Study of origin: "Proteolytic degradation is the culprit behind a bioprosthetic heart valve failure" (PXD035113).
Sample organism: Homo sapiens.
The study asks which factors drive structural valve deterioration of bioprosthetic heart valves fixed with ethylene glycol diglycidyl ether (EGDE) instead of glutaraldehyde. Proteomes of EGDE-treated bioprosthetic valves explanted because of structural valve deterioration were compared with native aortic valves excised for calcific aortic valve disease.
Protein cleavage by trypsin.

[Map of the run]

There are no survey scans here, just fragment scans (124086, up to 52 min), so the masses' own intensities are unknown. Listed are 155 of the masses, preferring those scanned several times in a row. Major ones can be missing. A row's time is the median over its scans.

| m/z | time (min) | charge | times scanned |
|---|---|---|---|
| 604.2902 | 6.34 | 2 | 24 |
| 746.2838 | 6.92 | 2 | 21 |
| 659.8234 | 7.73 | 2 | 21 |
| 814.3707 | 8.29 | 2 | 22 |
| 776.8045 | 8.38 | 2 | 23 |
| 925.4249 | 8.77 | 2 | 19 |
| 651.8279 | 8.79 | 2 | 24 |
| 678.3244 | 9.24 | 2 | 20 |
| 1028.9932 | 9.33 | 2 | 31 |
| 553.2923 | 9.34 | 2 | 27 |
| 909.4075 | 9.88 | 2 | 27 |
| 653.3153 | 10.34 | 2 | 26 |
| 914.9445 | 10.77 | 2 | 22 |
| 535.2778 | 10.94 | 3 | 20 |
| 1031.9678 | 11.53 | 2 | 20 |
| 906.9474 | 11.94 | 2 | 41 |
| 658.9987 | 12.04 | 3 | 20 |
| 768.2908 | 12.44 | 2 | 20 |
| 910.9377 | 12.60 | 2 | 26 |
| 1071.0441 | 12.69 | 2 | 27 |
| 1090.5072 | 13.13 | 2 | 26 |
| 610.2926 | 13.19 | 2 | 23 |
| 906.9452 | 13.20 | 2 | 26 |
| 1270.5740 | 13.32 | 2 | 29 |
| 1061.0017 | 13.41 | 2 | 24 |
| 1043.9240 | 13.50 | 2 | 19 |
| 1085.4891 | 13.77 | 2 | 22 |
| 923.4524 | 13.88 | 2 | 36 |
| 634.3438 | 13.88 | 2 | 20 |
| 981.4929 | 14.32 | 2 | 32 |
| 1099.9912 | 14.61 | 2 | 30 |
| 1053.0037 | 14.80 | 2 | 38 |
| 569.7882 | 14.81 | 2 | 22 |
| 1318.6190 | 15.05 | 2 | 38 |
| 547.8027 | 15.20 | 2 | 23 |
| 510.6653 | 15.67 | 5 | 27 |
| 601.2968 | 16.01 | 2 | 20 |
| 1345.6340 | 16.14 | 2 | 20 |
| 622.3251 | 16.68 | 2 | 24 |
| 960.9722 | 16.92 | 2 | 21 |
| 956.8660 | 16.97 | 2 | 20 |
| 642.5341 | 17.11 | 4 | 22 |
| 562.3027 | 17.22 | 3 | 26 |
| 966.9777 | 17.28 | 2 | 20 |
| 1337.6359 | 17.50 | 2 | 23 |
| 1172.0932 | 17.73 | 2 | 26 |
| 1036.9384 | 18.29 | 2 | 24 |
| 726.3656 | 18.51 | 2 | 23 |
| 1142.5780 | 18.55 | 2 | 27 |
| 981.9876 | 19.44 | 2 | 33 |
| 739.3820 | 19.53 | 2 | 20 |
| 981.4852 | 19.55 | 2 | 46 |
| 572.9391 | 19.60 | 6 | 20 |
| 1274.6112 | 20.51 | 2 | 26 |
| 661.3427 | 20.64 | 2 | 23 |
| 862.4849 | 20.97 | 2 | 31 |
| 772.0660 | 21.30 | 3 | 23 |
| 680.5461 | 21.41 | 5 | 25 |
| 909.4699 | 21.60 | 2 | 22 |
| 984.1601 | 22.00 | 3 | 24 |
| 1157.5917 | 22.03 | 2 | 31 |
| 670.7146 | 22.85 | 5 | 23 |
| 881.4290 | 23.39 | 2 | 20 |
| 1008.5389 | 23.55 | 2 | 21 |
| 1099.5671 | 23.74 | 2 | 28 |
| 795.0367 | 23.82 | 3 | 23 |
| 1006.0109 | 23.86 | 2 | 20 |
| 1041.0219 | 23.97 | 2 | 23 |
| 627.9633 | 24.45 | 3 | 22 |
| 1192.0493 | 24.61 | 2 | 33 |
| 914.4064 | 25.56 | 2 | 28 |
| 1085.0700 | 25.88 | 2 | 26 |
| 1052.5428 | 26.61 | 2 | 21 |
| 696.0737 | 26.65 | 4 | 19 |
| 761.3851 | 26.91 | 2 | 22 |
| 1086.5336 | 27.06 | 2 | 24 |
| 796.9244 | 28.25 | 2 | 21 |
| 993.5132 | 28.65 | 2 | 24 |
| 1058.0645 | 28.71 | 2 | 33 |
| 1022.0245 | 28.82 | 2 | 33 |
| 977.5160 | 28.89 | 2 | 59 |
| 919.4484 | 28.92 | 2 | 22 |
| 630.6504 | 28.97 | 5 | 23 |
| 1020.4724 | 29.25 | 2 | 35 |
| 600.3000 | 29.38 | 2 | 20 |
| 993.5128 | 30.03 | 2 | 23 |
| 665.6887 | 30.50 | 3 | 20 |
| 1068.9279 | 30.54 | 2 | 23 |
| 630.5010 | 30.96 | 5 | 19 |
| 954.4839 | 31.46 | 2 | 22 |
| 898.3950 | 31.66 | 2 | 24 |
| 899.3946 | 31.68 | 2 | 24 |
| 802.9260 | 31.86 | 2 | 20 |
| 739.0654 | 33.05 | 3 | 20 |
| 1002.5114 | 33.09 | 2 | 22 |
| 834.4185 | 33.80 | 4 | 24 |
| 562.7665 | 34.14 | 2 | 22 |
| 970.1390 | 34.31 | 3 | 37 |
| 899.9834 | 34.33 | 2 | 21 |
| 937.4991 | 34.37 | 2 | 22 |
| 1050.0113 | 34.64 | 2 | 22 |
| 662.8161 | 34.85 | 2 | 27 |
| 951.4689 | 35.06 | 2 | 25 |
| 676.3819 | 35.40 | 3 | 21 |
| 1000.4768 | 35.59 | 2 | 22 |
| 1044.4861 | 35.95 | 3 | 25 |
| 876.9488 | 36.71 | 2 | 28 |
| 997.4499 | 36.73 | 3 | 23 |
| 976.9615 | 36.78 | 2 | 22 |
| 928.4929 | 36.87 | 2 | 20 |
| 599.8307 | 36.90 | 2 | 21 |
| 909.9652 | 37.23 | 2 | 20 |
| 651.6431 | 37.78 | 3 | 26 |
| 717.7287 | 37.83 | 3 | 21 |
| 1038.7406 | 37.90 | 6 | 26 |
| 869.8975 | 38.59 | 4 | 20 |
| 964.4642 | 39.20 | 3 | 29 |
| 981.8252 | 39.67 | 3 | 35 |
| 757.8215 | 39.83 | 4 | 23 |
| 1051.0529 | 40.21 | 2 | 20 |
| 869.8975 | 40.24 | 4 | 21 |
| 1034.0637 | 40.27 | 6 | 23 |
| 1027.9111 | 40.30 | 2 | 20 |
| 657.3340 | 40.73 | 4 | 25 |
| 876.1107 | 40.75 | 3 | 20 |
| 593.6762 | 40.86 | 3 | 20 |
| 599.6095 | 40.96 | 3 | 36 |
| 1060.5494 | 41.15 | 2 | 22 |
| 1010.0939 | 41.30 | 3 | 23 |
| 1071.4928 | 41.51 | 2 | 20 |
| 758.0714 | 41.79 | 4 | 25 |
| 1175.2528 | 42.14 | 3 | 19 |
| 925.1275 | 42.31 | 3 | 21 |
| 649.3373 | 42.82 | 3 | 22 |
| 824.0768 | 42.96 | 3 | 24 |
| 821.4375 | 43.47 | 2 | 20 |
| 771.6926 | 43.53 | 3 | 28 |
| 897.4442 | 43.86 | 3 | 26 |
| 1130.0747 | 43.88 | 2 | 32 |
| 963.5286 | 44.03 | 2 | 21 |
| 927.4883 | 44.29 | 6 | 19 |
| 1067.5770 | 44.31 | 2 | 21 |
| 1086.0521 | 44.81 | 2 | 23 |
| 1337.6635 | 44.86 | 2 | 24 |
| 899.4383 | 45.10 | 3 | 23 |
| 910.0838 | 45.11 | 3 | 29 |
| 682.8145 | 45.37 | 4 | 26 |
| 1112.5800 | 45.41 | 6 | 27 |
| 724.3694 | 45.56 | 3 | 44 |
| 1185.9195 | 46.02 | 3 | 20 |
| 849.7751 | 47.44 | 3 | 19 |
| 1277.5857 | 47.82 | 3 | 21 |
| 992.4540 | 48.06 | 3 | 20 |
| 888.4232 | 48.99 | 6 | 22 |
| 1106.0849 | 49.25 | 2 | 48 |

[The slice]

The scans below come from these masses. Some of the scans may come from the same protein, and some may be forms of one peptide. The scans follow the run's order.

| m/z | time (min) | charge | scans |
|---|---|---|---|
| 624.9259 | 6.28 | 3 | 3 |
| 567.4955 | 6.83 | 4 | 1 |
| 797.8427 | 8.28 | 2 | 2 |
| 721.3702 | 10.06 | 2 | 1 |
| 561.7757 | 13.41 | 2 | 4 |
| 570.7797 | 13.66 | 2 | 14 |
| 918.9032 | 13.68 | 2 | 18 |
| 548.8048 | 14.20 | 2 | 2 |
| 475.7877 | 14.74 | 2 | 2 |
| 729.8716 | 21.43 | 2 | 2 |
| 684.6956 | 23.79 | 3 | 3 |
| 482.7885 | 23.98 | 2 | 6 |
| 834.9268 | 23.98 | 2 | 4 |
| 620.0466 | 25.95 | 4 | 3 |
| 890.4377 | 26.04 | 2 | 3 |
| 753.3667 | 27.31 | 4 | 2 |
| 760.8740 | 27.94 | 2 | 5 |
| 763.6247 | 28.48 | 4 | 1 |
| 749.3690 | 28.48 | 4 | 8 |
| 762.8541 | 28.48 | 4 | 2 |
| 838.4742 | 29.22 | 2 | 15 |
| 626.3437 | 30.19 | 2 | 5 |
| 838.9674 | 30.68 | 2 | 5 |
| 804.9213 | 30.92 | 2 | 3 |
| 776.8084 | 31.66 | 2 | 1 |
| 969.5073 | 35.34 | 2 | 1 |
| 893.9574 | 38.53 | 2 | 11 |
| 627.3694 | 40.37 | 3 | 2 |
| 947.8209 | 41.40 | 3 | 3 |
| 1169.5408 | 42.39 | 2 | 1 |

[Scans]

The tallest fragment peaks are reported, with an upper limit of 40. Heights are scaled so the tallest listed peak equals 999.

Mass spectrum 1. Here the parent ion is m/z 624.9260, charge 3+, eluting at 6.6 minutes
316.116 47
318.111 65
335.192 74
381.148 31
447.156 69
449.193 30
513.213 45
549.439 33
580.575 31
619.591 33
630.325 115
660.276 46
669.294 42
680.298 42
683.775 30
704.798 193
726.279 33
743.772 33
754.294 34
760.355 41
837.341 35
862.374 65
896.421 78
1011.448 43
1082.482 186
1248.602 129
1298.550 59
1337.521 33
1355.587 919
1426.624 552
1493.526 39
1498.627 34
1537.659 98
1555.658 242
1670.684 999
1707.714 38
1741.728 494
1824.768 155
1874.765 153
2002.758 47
Plausible peptides:
- MADEAGSEADHEGTHSTK (confidence 0.99)
Protein: Fibrinogen alpha chain (FGA, P02671)
Labelled peaks: [(316.116, "internal-ADE"), (318.111, "b3"), (335.192, "y3"), (447.156, "b4"), (630.325, "y6"), (669.294, "y13-H2O++"), (704.798, "y14-H2O++"), (896.421, "y8"), (1011.448, "y9"), (1082.482, "y10"), (1298.550, "y12"), (1355.587, "y13"), (1426.624, "y14"), (1537.659, "y15-H2O"), (1555.658, "y15"), (1670.684, "y16"), (1741.728, "y17")]

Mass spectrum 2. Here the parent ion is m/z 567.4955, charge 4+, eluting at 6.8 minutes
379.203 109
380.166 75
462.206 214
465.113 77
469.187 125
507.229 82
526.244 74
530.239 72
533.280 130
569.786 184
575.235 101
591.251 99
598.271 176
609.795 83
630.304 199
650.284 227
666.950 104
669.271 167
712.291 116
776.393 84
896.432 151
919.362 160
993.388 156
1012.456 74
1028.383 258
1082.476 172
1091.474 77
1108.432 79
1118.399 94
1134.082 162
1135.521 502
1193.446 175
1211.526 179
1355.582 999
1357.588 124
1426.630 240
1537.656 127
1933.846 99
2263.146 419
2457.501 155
Relative to scan 1, this peptide measures about 394.20 Da heavier. Shared peaks include that scan's y8, y10, y13 and y14. Moved by the same mass: scan 1's b3 to 712.291 (b6 here).
Plausible peptides:
- SYKM(ox)ADEAGSEADHEGTHSTK (confidence 0.90)
Protein: Fibrinogen alpha chain (FGA, P02671)
Labelled peaks: [(379.203, "b3"), (712.291, "b6"), (896.432, "y8"), (1082.476, "y10"), (1211.526, "y11"), (1355.582, "y13"), (1426.630, "y14"), (1537.656, "y15-H2O")]

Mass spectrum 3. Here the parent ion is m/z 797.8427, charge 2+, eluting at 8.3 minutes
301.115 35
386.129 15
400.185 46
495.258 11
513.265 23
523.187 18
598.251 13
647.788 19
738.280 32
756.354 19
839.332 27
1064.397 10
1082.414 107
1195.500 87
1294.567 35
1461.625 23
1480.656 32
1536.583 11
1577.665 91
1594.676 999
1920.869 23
Plausible peptides:
- DGQVINETSQHHDD (confidence 0.99)
Protein: Vimentin (VIM, P08670)
Labelled peaks: [(301.115, "b3"), (386.129, "y3"), (400.185, "b4"), (495.258, "b5-H2O"), (513.265, "b5"), (523.187, "y4"), (598.251, "y10++"), (647.788, "y11++"), (738.280, "y6"), (756.354, "b7"), (839.332, "y7"), (1064.397, "y9-H2O"), (1082.414, "y9"), (1195.500, "y10"), (1294.567, "y11"), (1461.625, "b13"), (1594.676, "p")]

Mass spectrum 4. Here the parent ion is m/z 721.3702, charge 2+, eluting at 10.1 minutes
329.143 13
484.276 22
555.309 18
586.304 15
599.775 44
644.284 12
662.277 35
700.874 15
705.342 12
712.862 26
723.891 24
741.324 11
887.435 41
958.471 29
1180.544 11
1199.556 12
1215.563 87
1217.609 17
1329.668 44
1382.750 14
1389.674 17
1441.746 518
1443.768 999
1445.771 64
Plausible peptides:
- LIQEAPKPEC(cam)EK (confidence 0.90)
Protein: C4b-binding protein beta chain (C4BPB, P20851)
Labelled peaks: [(484.276, "b4"), (555.309, "b5"), (599.775, "y10-NH3++"), (662.277, "y5"), (712.862, "p-NH3++"), (887.435, "y7"), (958.471, "y8"), (1215.563, "y10")]

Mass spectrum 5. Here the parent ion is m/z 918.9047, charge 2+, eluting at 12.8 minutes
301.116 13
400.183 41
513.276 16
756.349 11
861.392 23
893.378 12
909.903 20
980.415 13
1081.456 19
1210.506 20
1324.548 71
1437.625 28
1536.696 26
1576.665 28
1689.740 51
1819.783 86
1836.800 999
Against scan 3, the neutral mass is about 242.12 Da heavier. Recurring here: scan 3's b3, b4, b5 and b7. Moved by the same mass: scan 3's y6 to 980.415 (y8 here), y7 to 1081.456 (y9 here), y9 to 1324.548 (y11 here), y10 to 1437.625 (y12 here), y11 to 1536.696 (y13 here).
Plausible peptides:
- DGQVINETSQHHDDLE (confidence 0.99)
Protein: Vimentin (VIM, P08670)
Labelled peaks: [(301.116, "b3"), (400.183, "b4"), (513.276, "b5"), (756.349, "b7"), (861.392, "y15++"), (893.378, "y7"), (909.903, "p-H2O++"), (980.415, "y8"), (1081.456, "y9"), (1210.506, "y10"), (1324.548, "y11"), (1437.625, "y12"), (1536.696, "y13"), (1576.665, "b14"), (1689.740, "b15"), (1836.800, "p")]

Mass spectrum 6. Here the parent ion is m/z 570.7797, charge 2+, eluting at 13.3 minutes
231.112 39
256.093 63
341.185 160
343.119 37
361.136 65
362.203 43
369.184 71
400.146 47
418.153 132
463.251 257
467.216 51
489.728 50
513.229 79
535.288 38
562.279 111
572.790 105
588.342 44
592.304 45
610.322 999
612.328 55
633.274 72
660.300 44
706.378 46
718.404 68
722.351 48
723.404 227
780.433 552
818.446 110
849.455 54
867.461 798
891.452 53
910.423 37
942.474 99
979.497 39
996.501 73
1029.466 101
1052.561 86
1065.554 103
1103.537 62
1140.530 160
Plausible peptides:
- GSESGIFTNTK (confidence 0.99)
Protein: Fibrinogen alpha chain (FGA, P02671)
Labelled peaks: [(256.093, "b3-H2O"), (343.119, "b4-H2O"), (361.136, "b4"), (362.203, "y3"), (400.146, "b5-H2O"), (418.153, "b5"), (463.251, "y4"), (513.229, "b6-H2O"), (592.304, "y5-H2O"), (610.322, "y5"), (660.300, "b7-H2O"), (706.378, "y6-NH3"), (723.404, "y6"), (780.433, "y7"), (849.455, "y8-H2O"), (867.461, "y8"), (996.501, "y9")]

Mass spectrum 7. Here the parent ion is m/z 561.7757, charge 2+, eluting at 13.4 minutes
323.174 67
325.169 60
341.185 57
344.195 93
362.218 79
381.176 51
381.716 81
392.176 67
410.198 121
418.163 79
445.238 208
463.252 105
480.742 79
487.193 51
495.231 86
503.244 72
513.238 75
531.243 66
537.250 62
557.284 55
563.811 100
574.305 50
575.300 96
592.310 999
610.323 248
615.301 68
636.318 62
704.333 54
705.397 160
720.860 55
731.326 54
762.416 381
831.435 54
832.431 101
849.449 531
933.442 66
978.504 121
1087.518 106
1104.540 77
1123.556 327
Compared with scan 6, the neutral mass is about 18.01 Da lighter. The peaks in common include scan 6's b5. Shifted by that mass: that scan's y3 to 344.195, y4 to 445.238, y5 to 592.310, y6 to 705.397, y7 to 762.416.
Plausible peptides:
- GSESGIFTNT(-h2o)K (confidence 0.75)
- GSESGIFT(-h2o)NTK (confidence 0.15)
Same sequence; the site is what is uncertain.
Protein: Fibrinogen alpha chain (FGA, P02671)
Labelled peaks (first sequence): [(344.195, "y3"), (381.716, "y7++"), (418.163, "b5"), (445.238, "y4"), (480.742, "y9-H2O++"), (513.238, "b6-H2O"), (531.243, "b6"), (574.305, "y5-H2O"), (592.310, "y5"), (705.397, "y6"), (762.416, "y7"), (831.435, "y8-H2O"), (832.431, "y8-NH3"), (849.449, "y8"), (978.504, "y9")]

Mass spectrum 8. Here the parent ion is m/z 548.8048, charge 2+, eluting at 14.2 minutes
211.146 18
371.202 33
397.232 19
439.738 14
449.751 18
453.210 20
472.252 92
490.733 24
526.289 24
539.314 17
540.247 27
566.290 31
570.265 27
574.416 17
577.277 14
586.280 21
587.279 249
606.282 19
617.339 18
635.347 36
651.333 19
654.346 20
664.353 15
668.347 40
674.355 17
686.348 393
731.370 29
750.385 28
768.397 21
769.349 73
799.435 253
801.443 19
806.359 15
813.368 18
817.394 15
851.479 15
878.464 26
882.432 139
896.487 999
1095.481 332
Plausible peptides:
- SLPLVDTHSK (confidence 0.99)
Protein: Vimentin (VIM, P08670)
Labelled peaks: [(211.146, "internal-LP"), (371.202, "y3"), (439.738, "y8-H2O++"), (453.210, "internal-VDTH"), (472.252, "y4"), (526.289, "internal-PLVDT"), (587.279, "y5"), (686.348, "y6"), (799.435, "y7"), (896.487, "y8")]

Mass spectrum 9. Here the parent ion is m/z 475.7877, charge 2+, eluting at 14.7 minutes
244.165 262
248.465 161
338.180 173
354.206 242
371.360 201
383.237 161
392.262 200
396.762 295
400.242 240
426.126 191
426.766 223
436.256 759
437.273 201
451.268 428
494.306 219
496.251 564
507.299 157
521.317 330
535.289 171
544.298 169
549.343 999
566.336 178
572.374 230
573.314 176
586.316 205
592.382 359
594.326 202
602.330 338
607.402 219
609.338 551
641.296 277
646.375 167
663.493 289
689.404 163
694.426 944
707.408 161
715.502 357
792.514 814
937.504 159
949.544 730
Plausible peptides:
- ASLKGHLPK (confidence 0.80)
Protein: Protein AHNAK2 (AHNAK2, Q8IVF2), if the peptide is right
Labelled peaks: [(244.165, "y2"), (396.762, "y7++"), (494.306, "y4"), (566.336, "a6"), (594.326, "b6"), (689.404, "b7-H2O"), (707.408, "b7"), (792.514, "y7")]

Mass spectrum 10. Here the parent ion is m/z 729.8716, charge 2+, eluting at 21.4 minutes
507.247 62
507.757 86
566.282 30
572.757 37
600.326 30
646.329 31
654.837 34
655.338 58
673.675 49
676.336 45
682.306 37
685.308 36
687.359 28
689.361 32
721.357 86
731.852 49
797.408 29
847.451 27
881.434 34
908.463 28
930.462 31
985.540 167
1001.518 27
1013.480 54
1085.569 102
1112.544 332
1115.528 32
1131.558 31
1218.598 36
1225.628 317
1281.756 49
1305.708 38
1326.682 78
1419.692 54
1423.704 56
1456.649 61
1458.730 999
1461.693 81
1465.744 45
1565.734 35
Plausible peptides:
- DQTIRFDHVITN (confidence 0.75)
Protein: Complement C1q subcomponent subunit B (C1QB, P02746), if the peptide is right
Labelled peaks: [(507.247, "b8++"), (654.837, "b11-H2O++"), (655.338, "b11-NH3++"), (721.357, "p-NH3++"), (1001.518, "y8"), (1013.480, "b8"), (1112.544, "b9"), (1225.628, "b10"), (1326.682, "b11"), (1458.730, "p")]

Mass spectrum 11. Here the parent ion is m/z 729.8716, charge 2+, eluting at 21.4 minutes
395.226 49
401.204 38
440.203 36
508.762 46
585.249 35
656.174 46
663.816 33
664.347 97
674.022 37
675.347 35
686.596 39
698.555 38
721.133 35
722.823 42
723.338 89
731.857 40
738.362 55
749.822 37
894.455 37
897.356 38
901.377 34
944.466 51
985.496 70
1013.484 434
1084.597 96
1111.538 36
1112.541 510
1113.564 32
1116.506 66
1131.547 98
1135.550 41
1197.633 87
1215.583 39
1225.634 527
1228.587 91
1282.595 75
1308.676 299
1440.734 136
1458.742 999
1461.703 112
Plausible peptides: not identified

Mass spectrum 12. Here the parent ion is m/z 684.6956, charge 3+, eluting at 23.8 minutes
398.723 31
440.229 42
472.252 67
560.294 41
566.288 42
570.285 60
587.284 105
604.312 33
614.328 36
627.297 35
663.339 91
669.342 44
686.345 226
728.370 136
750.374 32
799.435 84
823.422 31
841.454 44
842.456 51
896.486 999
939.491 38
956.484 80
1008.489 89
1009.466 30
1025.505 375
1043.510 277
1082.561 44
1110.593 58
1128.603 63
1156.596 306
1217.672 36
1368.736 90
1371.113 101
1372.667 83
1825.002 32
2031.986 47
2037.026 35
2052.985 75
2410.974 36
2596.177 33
Against scan 8, this peptide measures about 955.47 Da heavier. Recurring here: that scan's y4, y5, y6, y7 and y8.
Plausible peptides:
- NLRETNLDSLPLVDTHSK (confidence 0.99)
Protein: Vimentin (VIM, P08670)
Labelled peaks: [(440.229, "y8-NH3++"), (472.252, "y4"), (570.285, "b10-NH3++"), (587.284, "y5"), (614.328, "b5"), (686.345, "y6"), (728.370, "b6"), (799.435, "y7"), (841.454, "b7"), (896.486, "y8"), (956.484, "b8"), (1025.505, "b9-H2O"), (1043.510, "b9"), (1128.603, "a10"), (1156.596, "b10")]

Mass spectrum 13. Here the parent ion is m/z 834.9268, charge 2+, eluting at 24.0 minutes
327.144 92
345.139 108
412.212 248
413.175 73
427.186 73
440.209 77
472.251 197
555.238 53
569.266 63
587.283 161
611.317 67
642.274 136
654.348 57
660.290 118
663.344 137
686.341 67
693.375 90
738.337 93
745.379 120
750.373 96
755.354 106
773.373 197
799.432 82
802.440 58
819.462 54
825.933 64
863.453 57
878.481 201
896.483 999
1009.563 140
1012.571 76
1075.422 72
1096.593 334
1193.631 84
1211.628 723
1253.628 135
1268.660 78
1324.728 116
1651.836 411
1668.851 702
Compared with scan 12, this peptide measures about 383.23 Da lighter. Shared peaks include that scan's y4, y5, y6, y7 and y8. Shifted by that mass: scan 12's b6 to 345.139 (b3 here), b9 to 660.290 (b6 here), b10 to 773.373 (b7 here).
Plausible peptides:
- ETNLDSLPLVDTHSK (confidence 0.99)
Protein: Vimentin (VIM, P08670)
Labelled peaks: [(345.139, "b3"), (440.209, "b4-H2O"), (472.251, "y4"), (555.238, "b5-H2O"), (569.266, "y5-H2O"), (587.283, "y5"), (642.274, "b6-H2O"), (654.348, "y12-NH3++"), (660.290, "b6"), (663.344, "internal-PLVDTH"), (686.341, "y6"), (755.354, "b7-H2O"), (773.373, "b7"), (799.432, "y7"), (825.933, "p-H2O++"), (878.481, "y8-H2O"), (896.483, "y8"), (1009.563, "y9"), (1096.593, "y10"), (1193.631, "y11-H2O"), (1211.628, "y11"), (1324.728, "y12"), (1668.851, "p")]

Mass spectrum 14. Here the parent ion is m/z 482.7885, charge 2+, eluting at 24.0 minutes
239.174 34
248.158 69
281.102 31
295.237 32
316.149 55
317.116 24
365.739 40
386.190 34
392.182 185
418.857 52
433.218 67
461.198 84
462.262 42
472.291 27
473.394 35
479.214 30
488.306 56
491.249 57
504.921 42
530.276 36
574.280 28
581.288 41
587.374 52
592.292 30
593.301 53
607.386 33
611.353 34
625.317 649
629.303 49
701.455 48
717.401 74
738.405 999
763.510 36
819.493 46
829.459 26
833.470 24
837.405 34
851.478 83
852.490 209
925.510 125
Plausible peptides:
- LLIYAASTL (confidence 0.95)
Protein: Immunoglobulin kappa variable 1-27 (IGKV1-27, A0A075B6S5) (or a close relative)
Labelled peaks: [(462.262, "y5"), (625.317, "y6"), (738.405, "y7"), (833.470, "b8"), (851.478, "y8")]

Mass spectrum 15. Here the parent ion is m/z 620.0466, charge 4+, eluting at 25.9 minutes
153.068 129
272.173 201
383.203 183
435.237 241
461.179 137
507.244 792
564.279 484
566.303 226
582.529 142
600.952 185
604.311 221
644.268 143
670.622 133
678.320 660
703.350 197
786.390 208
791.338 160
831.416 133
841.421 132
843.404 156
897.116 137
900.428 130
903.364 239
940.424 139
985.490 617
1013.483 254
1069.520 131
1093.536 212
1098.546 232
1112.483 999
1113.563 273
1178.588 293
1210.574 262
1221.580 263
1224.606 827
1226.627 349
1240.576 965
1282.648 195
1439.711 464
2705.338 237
Plausible peptides:
- DQTIRFDHVITNMNNNYEPR (confidence 0.90)
Protein: Complement C1q subcomponent subunit B (C1QB, P02746)
Labelled peaks: [(272.173, "y2"), (383.203, "y3-H2O"), (461.179, "internal-TNMN"), (507.244, "b8++"), (564.279, "y4"), (604.311, "b10-H2O++"), (678.320, "y5"), (786.390, "b13++"), (843.404, "b14++"), (900.428, "b15++"), (985.490, "a8"), (1013.483, "b8")]

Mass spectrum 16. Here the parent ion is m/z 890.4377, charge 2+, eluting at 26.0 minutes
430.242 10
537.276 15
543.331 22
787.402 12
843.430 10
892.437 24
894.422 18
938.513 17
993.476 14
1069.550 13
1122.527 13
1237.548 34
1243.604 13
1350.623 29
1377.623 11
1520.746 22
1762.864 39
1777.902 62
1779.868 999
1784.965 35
Plausible peptides:
- MKGLIDEVNQDFTNR (confidence 0.90)
Protein: Fibrinogen alpha chain (FGA, P02671)
Labelled peaks: [(430.242, "b4"), (537.276, "y4"), (543.331, "b5"), (787.402, "b7"), (894.422, "y7"), (993.476, "y8"), (1122.527, "y9"), (1237.548, "y10"), (1243.604, "b11"), (1350.623, "y11"), (1520.746, "y13"), (1779.868, "p")]

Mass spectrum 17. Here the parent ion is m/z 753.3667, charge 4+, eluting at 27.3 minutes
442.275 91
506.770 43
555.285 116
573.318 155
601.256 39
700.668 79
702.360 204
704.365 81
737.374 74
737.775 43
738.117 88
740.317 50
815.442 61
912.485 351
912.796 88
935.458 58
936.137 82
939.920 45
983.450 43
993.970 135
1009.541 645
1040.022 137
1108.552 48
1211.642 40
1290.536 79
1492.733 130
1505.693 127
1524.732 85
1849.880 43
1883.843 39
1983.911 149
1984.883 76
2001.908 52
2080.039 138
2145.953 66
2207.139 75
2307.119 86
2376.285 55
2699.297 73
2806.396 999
Plausible peptides:
- GM(ox)ADQDGLKPTIDKPSEDSPPLEMLGPR (confidence 0.90)
Protein: Inter-alpha-trypsin inhibitor heavy chain H1 (ITIH1, P19827)
Labelled peaks: [(442.275, "y4"), (573.318, "y5"), (702.360, "y6"), (740.317, "b8-CH4SO"), (815.442, "y7"), (912.485, "y8"), (936.137, "y26+++"), (1009.541, "y9"), (1040.022, "y19++"), (1524.732, "y14"), (1983.911, "b19-H2O"), (1984.883, "b19-NH3"), (2001.908, "b19"), (2207.139, "y20"), (2806.396, "y26")]

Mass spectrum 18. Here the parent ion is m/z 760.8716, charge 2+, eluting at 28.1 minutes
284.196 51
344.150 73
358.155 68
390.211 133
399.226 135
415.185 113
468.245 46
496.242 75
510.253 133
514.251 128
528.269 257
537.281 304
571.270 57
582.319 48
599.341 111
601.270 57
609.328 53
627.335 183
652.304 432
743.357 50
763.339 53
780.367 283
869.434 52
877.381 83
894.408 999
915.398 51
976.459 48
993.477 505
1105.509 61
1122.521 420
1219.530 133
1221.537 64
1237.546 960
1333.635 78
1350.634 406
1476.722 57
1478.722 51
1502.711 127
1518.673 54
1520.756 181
Against scan 16, the neutral mass is about 259.13 Da lighter. Shared peaks include scan 16's y4, y7, y8, y9, y10 and y11. Moved by the same mass: that scan's b5 to 284.196 (b3 here), b7 to 528.269 (b5 here).
Plausible peptides:
- GLIDEVNQDFTNR (confidence 0.99)
Protein: Fibrinogen alpha chain (FGA, P02671)
Labelled peaks: [(284.196, "b3"), (390.211, "y3"), (399.226, "b4"), (510.253, "b5-H2O"), (528.269, "b5"), (537.281, "y4"), (599.341, "a6"), (609.328, "b6-H2O"), (627.335, "b6"), (652.304, "y5"), (763.339, "y6-NH3"), (780.367, "y6"), (869.434, "b8"), (877.381, "y7-NH3"), (894.408, "y7"), (976.459, "y8-NH3"), (993.477, "y8"), (1122.521, "y9"), (1219.530, "y10-H2O"), (1237.546, "y10"), (1350.634, "y11")]

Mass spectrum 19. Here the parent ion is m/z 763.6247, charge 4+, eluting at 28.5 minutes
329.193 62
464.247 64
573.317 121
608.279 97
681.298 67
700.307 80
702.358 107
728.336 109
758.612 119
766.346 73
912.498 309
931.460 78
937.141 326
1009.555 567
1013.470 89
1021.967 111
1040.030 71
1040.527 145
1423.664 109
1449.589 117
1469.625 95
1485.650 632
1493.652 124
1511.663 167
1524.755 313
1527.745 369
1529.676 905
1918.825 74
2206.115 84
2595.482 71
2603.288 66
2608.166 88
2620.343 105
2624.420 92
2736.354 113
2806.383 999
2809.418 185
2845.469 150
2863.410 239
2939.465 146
Plausible peptides:
- GMADQDGLK(cam)PTIDKPSEDSPPLEMLGPR (confidence 0.10)
- (cam)-GMADQDGLKPTIDKPSEDSPPLEMLGPR (confidence 0.05)
- GMAD(cam)QDGLKPTIDKPSEDSPPLEMLGPR (confidence 0.05)
- GMADQD(cam)GLKPTIDKPSEDSPPLEMLGPR (confidence 0.05)
Same sequence; the site is what is uncertain.
Protein: Inter-alpha-trypsin inhibitor heavy chain H1 (ITIH1, P19827), if the peptide is right
Labelled peaks (first sequence): [(329.193, "y3"), (573.317, "y5"), (702.358, "y6"), (912.498, "y8"), (931.460, "y25+++"), (1009.555, "y9"), (1013.470, "b19-NH3++"), (1021.967, "b19++"), (1040.030, "y19++"), (1040.527, "y19++ isotope"), (1524.755, "y14"), (1527.745, "b14"), (2863.410, "y26")]

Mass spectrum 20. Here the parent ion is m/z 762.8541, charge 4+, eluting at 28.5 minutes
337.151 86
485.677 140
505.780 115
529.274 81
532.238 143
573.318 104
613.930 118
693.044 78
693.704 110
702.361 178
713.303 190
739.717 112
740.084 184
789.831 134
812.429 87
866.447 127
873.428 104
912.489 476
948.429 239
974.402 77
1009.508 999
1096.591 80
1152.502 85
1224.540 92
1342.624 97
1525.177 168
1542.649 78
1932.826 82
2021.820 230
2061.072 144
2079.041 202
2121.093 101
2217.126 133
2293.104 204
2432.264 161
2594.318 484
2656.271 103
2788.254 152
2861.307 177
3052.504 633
Plausible peptides:
- GM(ox)ADQDGLKPTIDKPSEDSPPLEMLGPR with a calcium ion in place of two protons (+37.947 Da); the site is not settled (confidence 0.25)
- GMADQDGLKP(ox)TIDKPSEDSPPLEMLGPR and a calcium ion in place of two protons (+37.947 Da), position not fixed by the fragments (confidence 0.05)
- GMADQDGLKPTIDKP(ox)SEDSPPLEMLGPR plus a calcium ion in place of two protons (+37.947 Da), site not determined (confidence 0.05)
Same sequence; the site is what is uncertain.
Protein: Inter-alpha-trypsin inhibitor heavy chain H1 (ITIH1, P19827), if the peptide is right
Labelled peaks (first sequence): [(485.677, "b9++"), (573.318, "y5"), (702.361, "y6"), (912.489, "y8"), (1096.591, "y10"), (2021.820, "b19-H2O"), (2061.072, "y19-H2O"), (2079.041, "y19")]

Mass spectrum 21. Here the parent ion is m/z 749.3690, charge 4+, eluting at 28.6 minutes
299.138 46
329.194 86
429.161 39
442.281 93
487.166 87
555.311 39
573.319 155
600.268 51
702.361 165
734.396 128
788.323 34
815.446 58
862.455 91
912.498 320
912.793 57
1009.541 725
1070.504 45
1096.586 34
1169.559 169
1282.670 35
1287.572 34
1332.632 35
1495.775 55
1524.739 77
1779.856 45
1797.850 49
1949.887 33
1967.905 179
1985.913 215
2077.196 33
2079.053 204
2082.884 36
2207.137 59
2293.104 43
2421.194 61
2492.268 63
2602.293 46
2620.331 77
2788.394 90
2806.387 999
Against scan 17, the neutral mass is about 15.99 Da lighter. Recurring here: scan 17's y4, y5, y6, y7, y8, y14, y20 and y26. Shifted by that mass: that scan's b19 to 1985.913.
Plausible peptides:
- GMADQDGLKPTIDKPSEDSPPLEMLGPR (confidence 0.99)
Protein: Inter-alpha-trypsin inhibitor heavy chain H1 (ITIH1, P19827)
Labelled peaks: [(329.194, "y3"), (429.161, "internal-PSED"), (442.281, "y4"), (555.311, "internal-PTIDK"), (573.319, "y5"), (702.361, "y6"), (788.323, "b8"), (815.446, "y7"), (912.498, "y8"), (1096.586, "y10"), (1524.739, "y14"), (1967.905, "b19-H2O"), (1985.913, "b19"), (2079.053, "y19"), (2207.137, "y20"), (2293.104, "b22"), (2492.268, "y23"), (2620.331, "y24"), (2788.394, "y26-H2O"), (2806.387, "y26")]

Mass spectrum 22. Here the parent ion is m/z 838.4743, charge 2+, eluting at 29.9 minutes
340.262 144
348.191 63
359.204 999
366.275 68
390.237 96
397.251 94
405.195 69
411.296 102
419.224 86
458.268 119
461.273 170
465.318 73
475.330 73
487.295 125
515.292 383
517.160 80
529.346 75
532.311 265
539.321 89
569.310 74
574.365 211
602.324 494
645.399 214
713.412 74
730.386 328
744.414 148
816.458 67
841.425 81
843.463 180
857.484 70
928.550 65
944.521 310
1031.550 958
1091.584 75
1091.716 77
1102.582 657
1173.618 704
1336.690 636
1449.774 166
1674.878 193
Against scan 14, this peptide measures about 711.37 Da heavier. Moved by the same mass: scan 14's y5 to 1173.618 (y12 here), y6 to 1336.690 (y13 here), y7 to 1449.774 (y14 here).
Plausible peptides:
- LLIYAASTLQSGVPSR (confidence 0.99)
Protein: Immunoglobulin kappa variable 1-27 (IGKV1-27, A0A075B6S5) (or a close relative)
Labelled peaks: [(340.262, "b3"), (348.191, "internal-IYA"), (359.204, "y3"), (390.237, "internal-LIY"), (458.268, "y4"), (461.273, "internal-LIYA"), (515.292, "y5"), (574.365, "b5"), (602.324, "y6"), (645.399, "b6"), (730.386, "y7"), (843.463, "y8"), (928.550, "b9-H2O"), (944.521, "y9"), (1031.550, "y10"), (1102.582, "y11"), (1173.618, "y12"), (1336.690, "y13"), (1449.774, "y14")]

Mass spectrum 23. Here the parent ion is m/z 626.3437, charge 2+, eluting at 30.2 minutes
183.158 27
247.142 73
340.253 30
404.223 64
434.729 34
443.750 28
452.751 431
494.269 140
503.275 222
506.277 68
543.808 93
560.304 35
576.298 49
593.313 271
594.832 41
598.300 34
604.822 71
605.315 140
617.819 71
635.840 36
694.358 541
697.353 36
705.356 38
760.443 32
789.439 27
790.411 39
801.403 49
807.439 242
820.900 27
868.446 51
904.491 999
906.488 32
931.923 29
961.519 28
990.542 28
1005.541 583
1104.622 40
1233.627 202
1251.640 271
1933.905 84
Plausible peptides:
- FVTPLTSMSIR (confidence 0.99)
Protein: Inter-alpha-trypsin inhibitor heavy chain H1 (ITIH1, P19827)
Labelled peaks: [(247.142, "b2"), (404.223, "y7++"), (443.750, "y8-H2O++"), (452.751, "y8++"), (494.269, "y9-H2O++"), (503.275, "y9++"), (506.277, "y4"), (543.808, "y10-H2O++"), (593.313, "y5"), (617.819, "p-NH3++"), (694.358, "y6"), (789.439, "y7-H2O"), (790.411, "y7-NH3"), (807.439, "y7"), (904.491, "y8"), (1005.541, "y9"), (1104.622, "y10")]

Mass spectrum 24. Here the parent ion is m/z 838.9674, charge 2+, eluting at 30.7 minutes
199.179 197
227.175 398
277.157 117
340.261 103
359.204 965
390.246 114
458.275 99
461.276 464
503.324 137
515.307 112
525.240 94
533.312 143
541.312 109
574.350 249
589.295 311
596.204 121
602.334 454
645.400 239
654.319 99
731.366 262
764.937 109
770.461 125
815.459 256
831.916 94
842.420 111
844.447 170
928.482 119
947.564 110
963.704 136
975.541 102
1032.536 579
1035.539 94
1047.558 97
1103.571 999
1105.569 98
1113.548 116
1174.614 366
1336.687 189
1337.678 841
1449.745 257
Against scan 22, this peptide measures about 0.99 Da heavier. The peaks in common include scan 22's b3, b6, y3, y4 and y6. Shifted by that mass: that scan's y7 to 731.366, y8 to 844.447, y10 to 1032.536, y11 to 1103.571, y12 to 1174.614.
Plausible peptides:
- LLIYAASTLQ(deam)SGVPSR (confidence 0.99)
Protein: Immunoglobulin kappa variable 1-27 (IGKV1-27, A0A075B6S5) (or a close relative)
Labelled peaks: [(199.179, "a2"), (227.175, "b2"), (277.157, "internal-IY"), (340.261, "b3"), (359.204, "y3"), (458.275, "y4"), (461.276, "internal-LIYA"), (503.324, "b4"), (574.350, "b5"), (602.334, "y6"), (645.400, "b6"), (731.366, "y7"), (815.459, "b8-H2O"), (844.447, "y8"), (928.482, "y9-NH3"), (1032.536, "y10"), (1103.571, "y11"), (1174.614, "y12"), (1337.678, "y13")]

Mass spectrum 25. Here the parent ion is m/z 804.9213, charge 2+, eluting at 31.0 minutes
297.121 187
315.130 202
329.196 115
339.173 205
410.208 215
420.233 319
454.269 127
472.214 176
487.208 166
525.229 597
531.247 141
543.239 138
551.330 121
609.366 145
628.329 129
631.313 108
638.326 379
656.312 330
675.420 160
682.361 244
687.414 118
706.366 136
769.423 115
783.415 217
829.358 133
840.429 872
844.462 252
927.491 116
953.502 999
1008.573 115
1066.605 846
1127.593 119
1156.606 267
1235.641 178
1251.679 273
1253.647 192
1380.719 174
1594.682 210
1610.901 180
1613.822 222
Plausible peptides:
- EVEGQILGTYVC(cam)IK (confidence 0.99)
Protein: C4b-binding protein beta chain (C4BPB, P20851)
Labelled peaks: [(297.121, "internal-EGQ-H2O"), (315.130, "internal-EGQ"), (420.233, "y3"), (525.229, "b5-H2O"), (543.239, "b5"), (628.329, "a6"), (638.326, "b6-H2O"), (656.312, "b6"), (682.361, "y5"), (769.423, "b7"), (783.415, "y6"), (840.429, "y7"), (927.491, "b9"), (953.502, "y8"), (1066.605, "y9"), (1251.679, "y11"), (1380.719, "y12")]

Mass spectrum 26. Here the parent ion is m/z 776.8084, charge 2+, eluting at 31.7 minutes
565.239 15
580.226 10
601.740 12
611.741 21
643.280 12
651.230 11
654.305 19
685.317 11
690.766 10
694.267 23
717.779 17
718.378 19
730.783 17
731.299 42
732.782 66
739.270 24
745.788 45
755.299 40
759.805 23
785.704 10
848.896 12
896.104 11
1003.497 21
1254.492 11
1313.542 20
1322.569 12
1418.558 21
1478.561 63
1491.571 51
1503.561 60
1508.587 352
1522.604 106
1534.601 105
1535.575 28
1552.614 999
Plausible peptides: none found

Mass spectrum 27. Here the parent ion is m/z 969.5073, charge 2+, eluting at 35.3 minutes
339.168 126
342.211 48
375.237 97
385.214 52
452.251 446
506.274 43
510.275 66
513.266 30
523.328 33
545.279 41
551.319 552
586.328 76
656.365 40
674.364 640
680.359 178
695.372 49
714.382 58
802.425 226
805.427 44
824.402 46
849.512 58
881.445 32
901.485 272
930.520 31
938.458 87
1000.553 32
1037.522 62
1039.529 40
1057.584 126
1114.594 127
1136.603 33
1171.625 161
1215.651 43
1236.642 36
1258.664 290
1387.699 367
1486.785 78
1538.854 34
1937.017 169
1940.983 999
Plausible peptides: none found

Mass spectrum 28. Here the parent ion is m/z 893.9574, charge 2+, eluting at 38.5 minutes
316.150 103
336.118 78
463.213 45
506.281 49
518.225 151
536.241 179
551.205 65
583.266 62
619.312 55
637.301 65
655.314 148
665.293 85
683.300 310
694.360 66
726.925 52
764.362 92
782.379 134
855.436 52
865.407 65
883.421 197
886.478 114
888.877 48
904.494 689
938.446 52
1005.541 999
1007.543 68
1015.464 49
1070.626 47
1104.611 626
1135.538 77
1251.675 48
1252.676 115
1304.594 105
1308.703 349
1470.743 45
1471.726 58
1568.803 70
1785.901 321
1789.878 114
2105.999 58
Relative to scan 23, this peptide measures about 535.23 Da heavier. Shared peaks include that scan's y4, y6, y8, y9 and y10. Shifted by that mass: that scan's b2 to 782.379 (b7 here).
Plausible peptides:
- SLDYGFVTPLTSMSIR (confidence 0.99)
Protein: Inter-alpha-trypsin inhibitor heavy chain H1 (ITIH1, P19827)
Labelled peaks: [(316.150, "b3"), (336.118, "internal-DYG"), (506.281, "y4"), (518.225, "b5-H2O"), (536.241, "b5"), (655.314, "a6"), (665.293, "b6-H2O"), (683.300, "b6"), (694.360, "y6"), (764.362, "b7-H2O"), (782.379, "b7"), (865.407, "b8-H2O"), (883.421, "b8"), (886.478, "y8-H2O"), (904.494, "y8"), (1005.541, "y9"), (1104.611, "y10"), (1251.675, "y11"), (1308.703, "y12"), (1568.803, "y14-H2O")]

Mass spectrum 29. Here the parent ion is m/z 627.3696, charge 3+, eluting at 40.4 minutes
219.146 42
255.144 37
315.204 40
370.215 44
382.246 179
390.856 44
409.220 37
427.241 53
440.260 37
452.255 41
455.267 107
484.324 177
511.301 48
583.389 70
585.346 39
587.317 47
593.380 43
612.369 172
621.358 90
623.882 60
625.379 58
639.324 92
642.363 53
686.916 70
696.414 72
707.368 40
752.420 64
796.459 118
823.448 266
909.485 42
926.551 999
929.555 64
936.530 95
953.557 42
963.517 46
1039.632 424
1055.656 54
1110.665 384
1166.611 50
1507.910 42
Plausible peptides:
- QPFVQGLALYT(-h2o)PVVLPR (confidence 0.85)
Protein: Angiotensinogen (AGT, P01019)
Labelled peaks: [(255.144, "y2-NH3"), (382.246, "y7++"), (455.267, "y8-NH3++"), (484.324, "y4"), (583.389, "y5"), (612.369, "y11++"), (621.358, "p-H2O+++"), (639.324, "b6-H2O"), (642.363, "internal-PFVQGL"), (696.414, "y13-NH3++"), (752.420, "b7-H2O"), (823.448, "b8-H2O"), (926.551, "y8"), (936.530, "b9-H2O"), (1039.632, "y9"), (1110.665, "y10"), (1507.910, "y14")]

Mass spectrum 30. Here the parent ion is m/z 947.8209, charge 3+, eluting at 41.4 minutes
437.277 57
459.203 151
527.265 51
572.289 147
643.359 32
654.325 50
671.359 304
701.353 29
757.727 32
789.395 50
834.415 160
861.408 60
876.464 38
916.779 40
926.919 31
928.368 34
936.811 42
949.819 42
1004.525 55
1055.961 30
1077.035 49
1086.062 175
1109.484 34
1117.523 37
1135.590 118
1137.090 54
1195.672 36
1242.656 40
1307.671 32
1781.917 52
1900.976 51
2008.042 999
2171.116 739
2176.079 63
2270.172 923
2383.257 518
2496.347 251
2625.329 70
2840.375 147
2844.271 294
Plausible peptides:
- GC(cam)QLLVYPGAFNLTTGPAHWELLQR (confidence 0.90)
Protein: Omega-amidase NIT2 (NIT2, Q9NQR4)
Labelled peaks: [(459.203, "b4"), (572.289, "b5"), (643.359, "a6"), (654.325, "b6-NH3"), (671.359, "b6"), (834.415, "b7"), (1004.525, "y18++"), (1086.062, "y19++"), (1135.590, "y20++"), (2008.042, "y18"), (2171.116, "y19"), (2270.172, "y20"), (2383.257, "y21"), (2496.347, "y22")]

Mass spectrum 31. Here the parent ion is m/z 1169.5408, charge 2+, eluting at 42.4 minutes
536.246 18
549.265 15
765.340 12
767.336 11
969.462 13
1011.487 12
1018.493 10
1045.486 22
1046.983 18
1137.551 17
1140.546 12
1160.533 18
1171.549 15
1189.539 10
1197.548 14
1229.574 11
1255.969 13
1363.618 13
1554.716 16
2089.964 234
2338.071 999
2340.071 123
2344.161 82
Plausible peptides:
- TFPGFFSPM(ox)LGEFVSETE(cam)SR (confidence 0.25)
- TFPGFFSP(ox)MLGEFVSETE(cam)SR (confidence 0.10)
Same sequence; the site is what is uncertain.
Protein: Fibrinogen alpha chain (FGA, P02671), if the peptide is right
Labelled peaks (first sequence): [(549.265, "y4"), (765.340, "y6"), (1011.487, "y8"), (1045.486, "y18++"), (1137.551, "p-CH4SO++"), (1160.533, "p-H2O++"), (1197.548, "y10"), (1554.716, "y13"), (2089.964, "y18"), (2338.071, "p")]

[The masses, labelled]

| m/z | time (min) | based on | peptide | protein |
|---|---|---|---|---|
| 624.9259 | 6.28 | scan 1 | MADEAGSEADHEGTHSTK | FGA |
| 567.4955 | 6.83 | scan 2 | SYKM(ox)ADEAGSEADHEGTHSTK | FGA |
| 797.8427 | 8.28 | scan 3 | DGQVINETSQHHDD | VIM |
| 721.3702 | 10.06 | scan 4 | LIQEAPKPEC(cam)EK | C4BPB |
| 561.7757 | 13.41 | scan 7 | GSESGIFTNT(-h2o)K (site uncertain) | FGA |
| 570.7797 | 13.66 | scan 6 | GSESGIFTNTK | FGA |
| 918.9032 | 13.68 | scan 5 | DGQVINETSQHHDDLE | VIM |
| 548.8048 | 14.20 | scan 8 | SLPLVDTHSK | VIM |
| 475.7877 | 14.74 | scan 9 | ASLKGHLPK (uncertain) | AHNAK2, if the peptide is right |
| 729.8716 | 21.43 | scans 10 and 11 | DQTIRFDHVITN (uncertain) | C1QB, if the peptide is right |
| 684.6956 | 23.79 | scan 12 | NLRETNLDSLPLVDTHSK | VIM |
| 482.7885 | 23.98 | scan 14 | LLIYAASTL | IGKV1-27 (or a close relative) |
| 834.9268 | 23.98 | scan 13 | ETNLDSLPLVDTHSK | VIM |
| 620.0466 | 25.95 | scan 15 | DQTIRFDHVITNMNNNYEPR | C1QB |
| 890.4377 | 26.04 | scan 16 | MKGLIDEVNQDFTNR | FGA |
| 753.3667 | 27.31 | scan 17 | GM(ox)ADQDGLKPTIDKPSEDSPPLEMLGPR | ITIH1 |
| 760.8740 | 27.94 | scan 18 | GLIDEVNQDFTNR | FGA |
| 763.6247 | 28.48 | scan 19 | GMADQDGLK(cam)PTIDKPSEDSPPLEMLGPR (only a guess) | ITIH1, if the peptide is right |
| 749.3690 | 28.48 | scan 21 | GMADQDGLKPTIDKPSEDSPPLEMLGPR | ITIH1 |
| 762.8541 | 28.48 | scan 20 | GM(ox)ADQDGLKPTIDKPSEDSPPLEMLGPR and a calcium ion in place of two protons (+37.947 Da), position not fixed by the fragments (only a guess) | ITIH1, if the peptide is right |
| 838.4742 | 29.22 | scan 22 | LLIYAASTLQSGVPSR | IGKV1-27 (or a close relative) |
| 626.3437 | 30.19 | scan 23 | FVTPLTSMSIR | ITIH1 |
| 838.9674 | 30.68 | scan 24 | LLIYAASTLQ(deam)SGVPSR | IGKV1-27 (or a close relative) |
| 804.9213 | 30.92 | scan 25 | EVEGQILGTYVC(cam)IK | C4BPB |
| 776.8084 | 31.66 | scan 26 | not assigned | - |
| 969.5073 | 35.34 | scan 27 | not assigned | - |
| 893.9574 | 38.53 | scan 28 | SLDYGFVTPLTSMSIR | ITIH1 |
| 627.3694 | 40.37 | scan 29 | QPFVQGLALYT(-h2o)PVVLPR | AGT |
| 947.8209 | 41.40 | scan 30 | GC(cam)QLLVYPGAFNLTTGPAHWELLQR | NIT2 |
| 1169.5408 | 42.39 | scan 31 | TFPGFFSPM(ox)LGEFVSETE(cam)SR (only a guess) | FGA, if the peptide is right |

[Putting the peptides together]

- Scans 1, 2, 6, 7, 16 and 18: 5 peptides of Fibrinogen alpha chain (FGA, P02671). These scans cover residues 70-84, 548-558 and 600-620 of its 866 residues. Scan 31 may belong here too.
- Scans 3, 5, 8, 12 and 13: 5 peptides of Vimentin (VIM, P08670). These scans cover residues 422-439 and 451-466 of its 466 residues.
- Scans 4 and 25: 2 peptides of C4b-binding protein beta chain (C4BPB, P20851). These scans cover residues 38-51 and 193-204 of its 252 residues.
- Scans 14, 22 and 24: 2 peptides of Immunoglobulin kappa variable 1-27 (IGKV1-27, A0A075B6S5). These scans cover residues 68-83 of its 117 residues. Each could also come from a close relative.
- Scans 17, 21, 23 and 28: 3 peptides of Inter-alpha-trypsin inhibitor heavy chain H1 (ITIH1, P19827). These scans cover residues 597-640 of its 911 residues. Scans 19 and 20 may belong here too.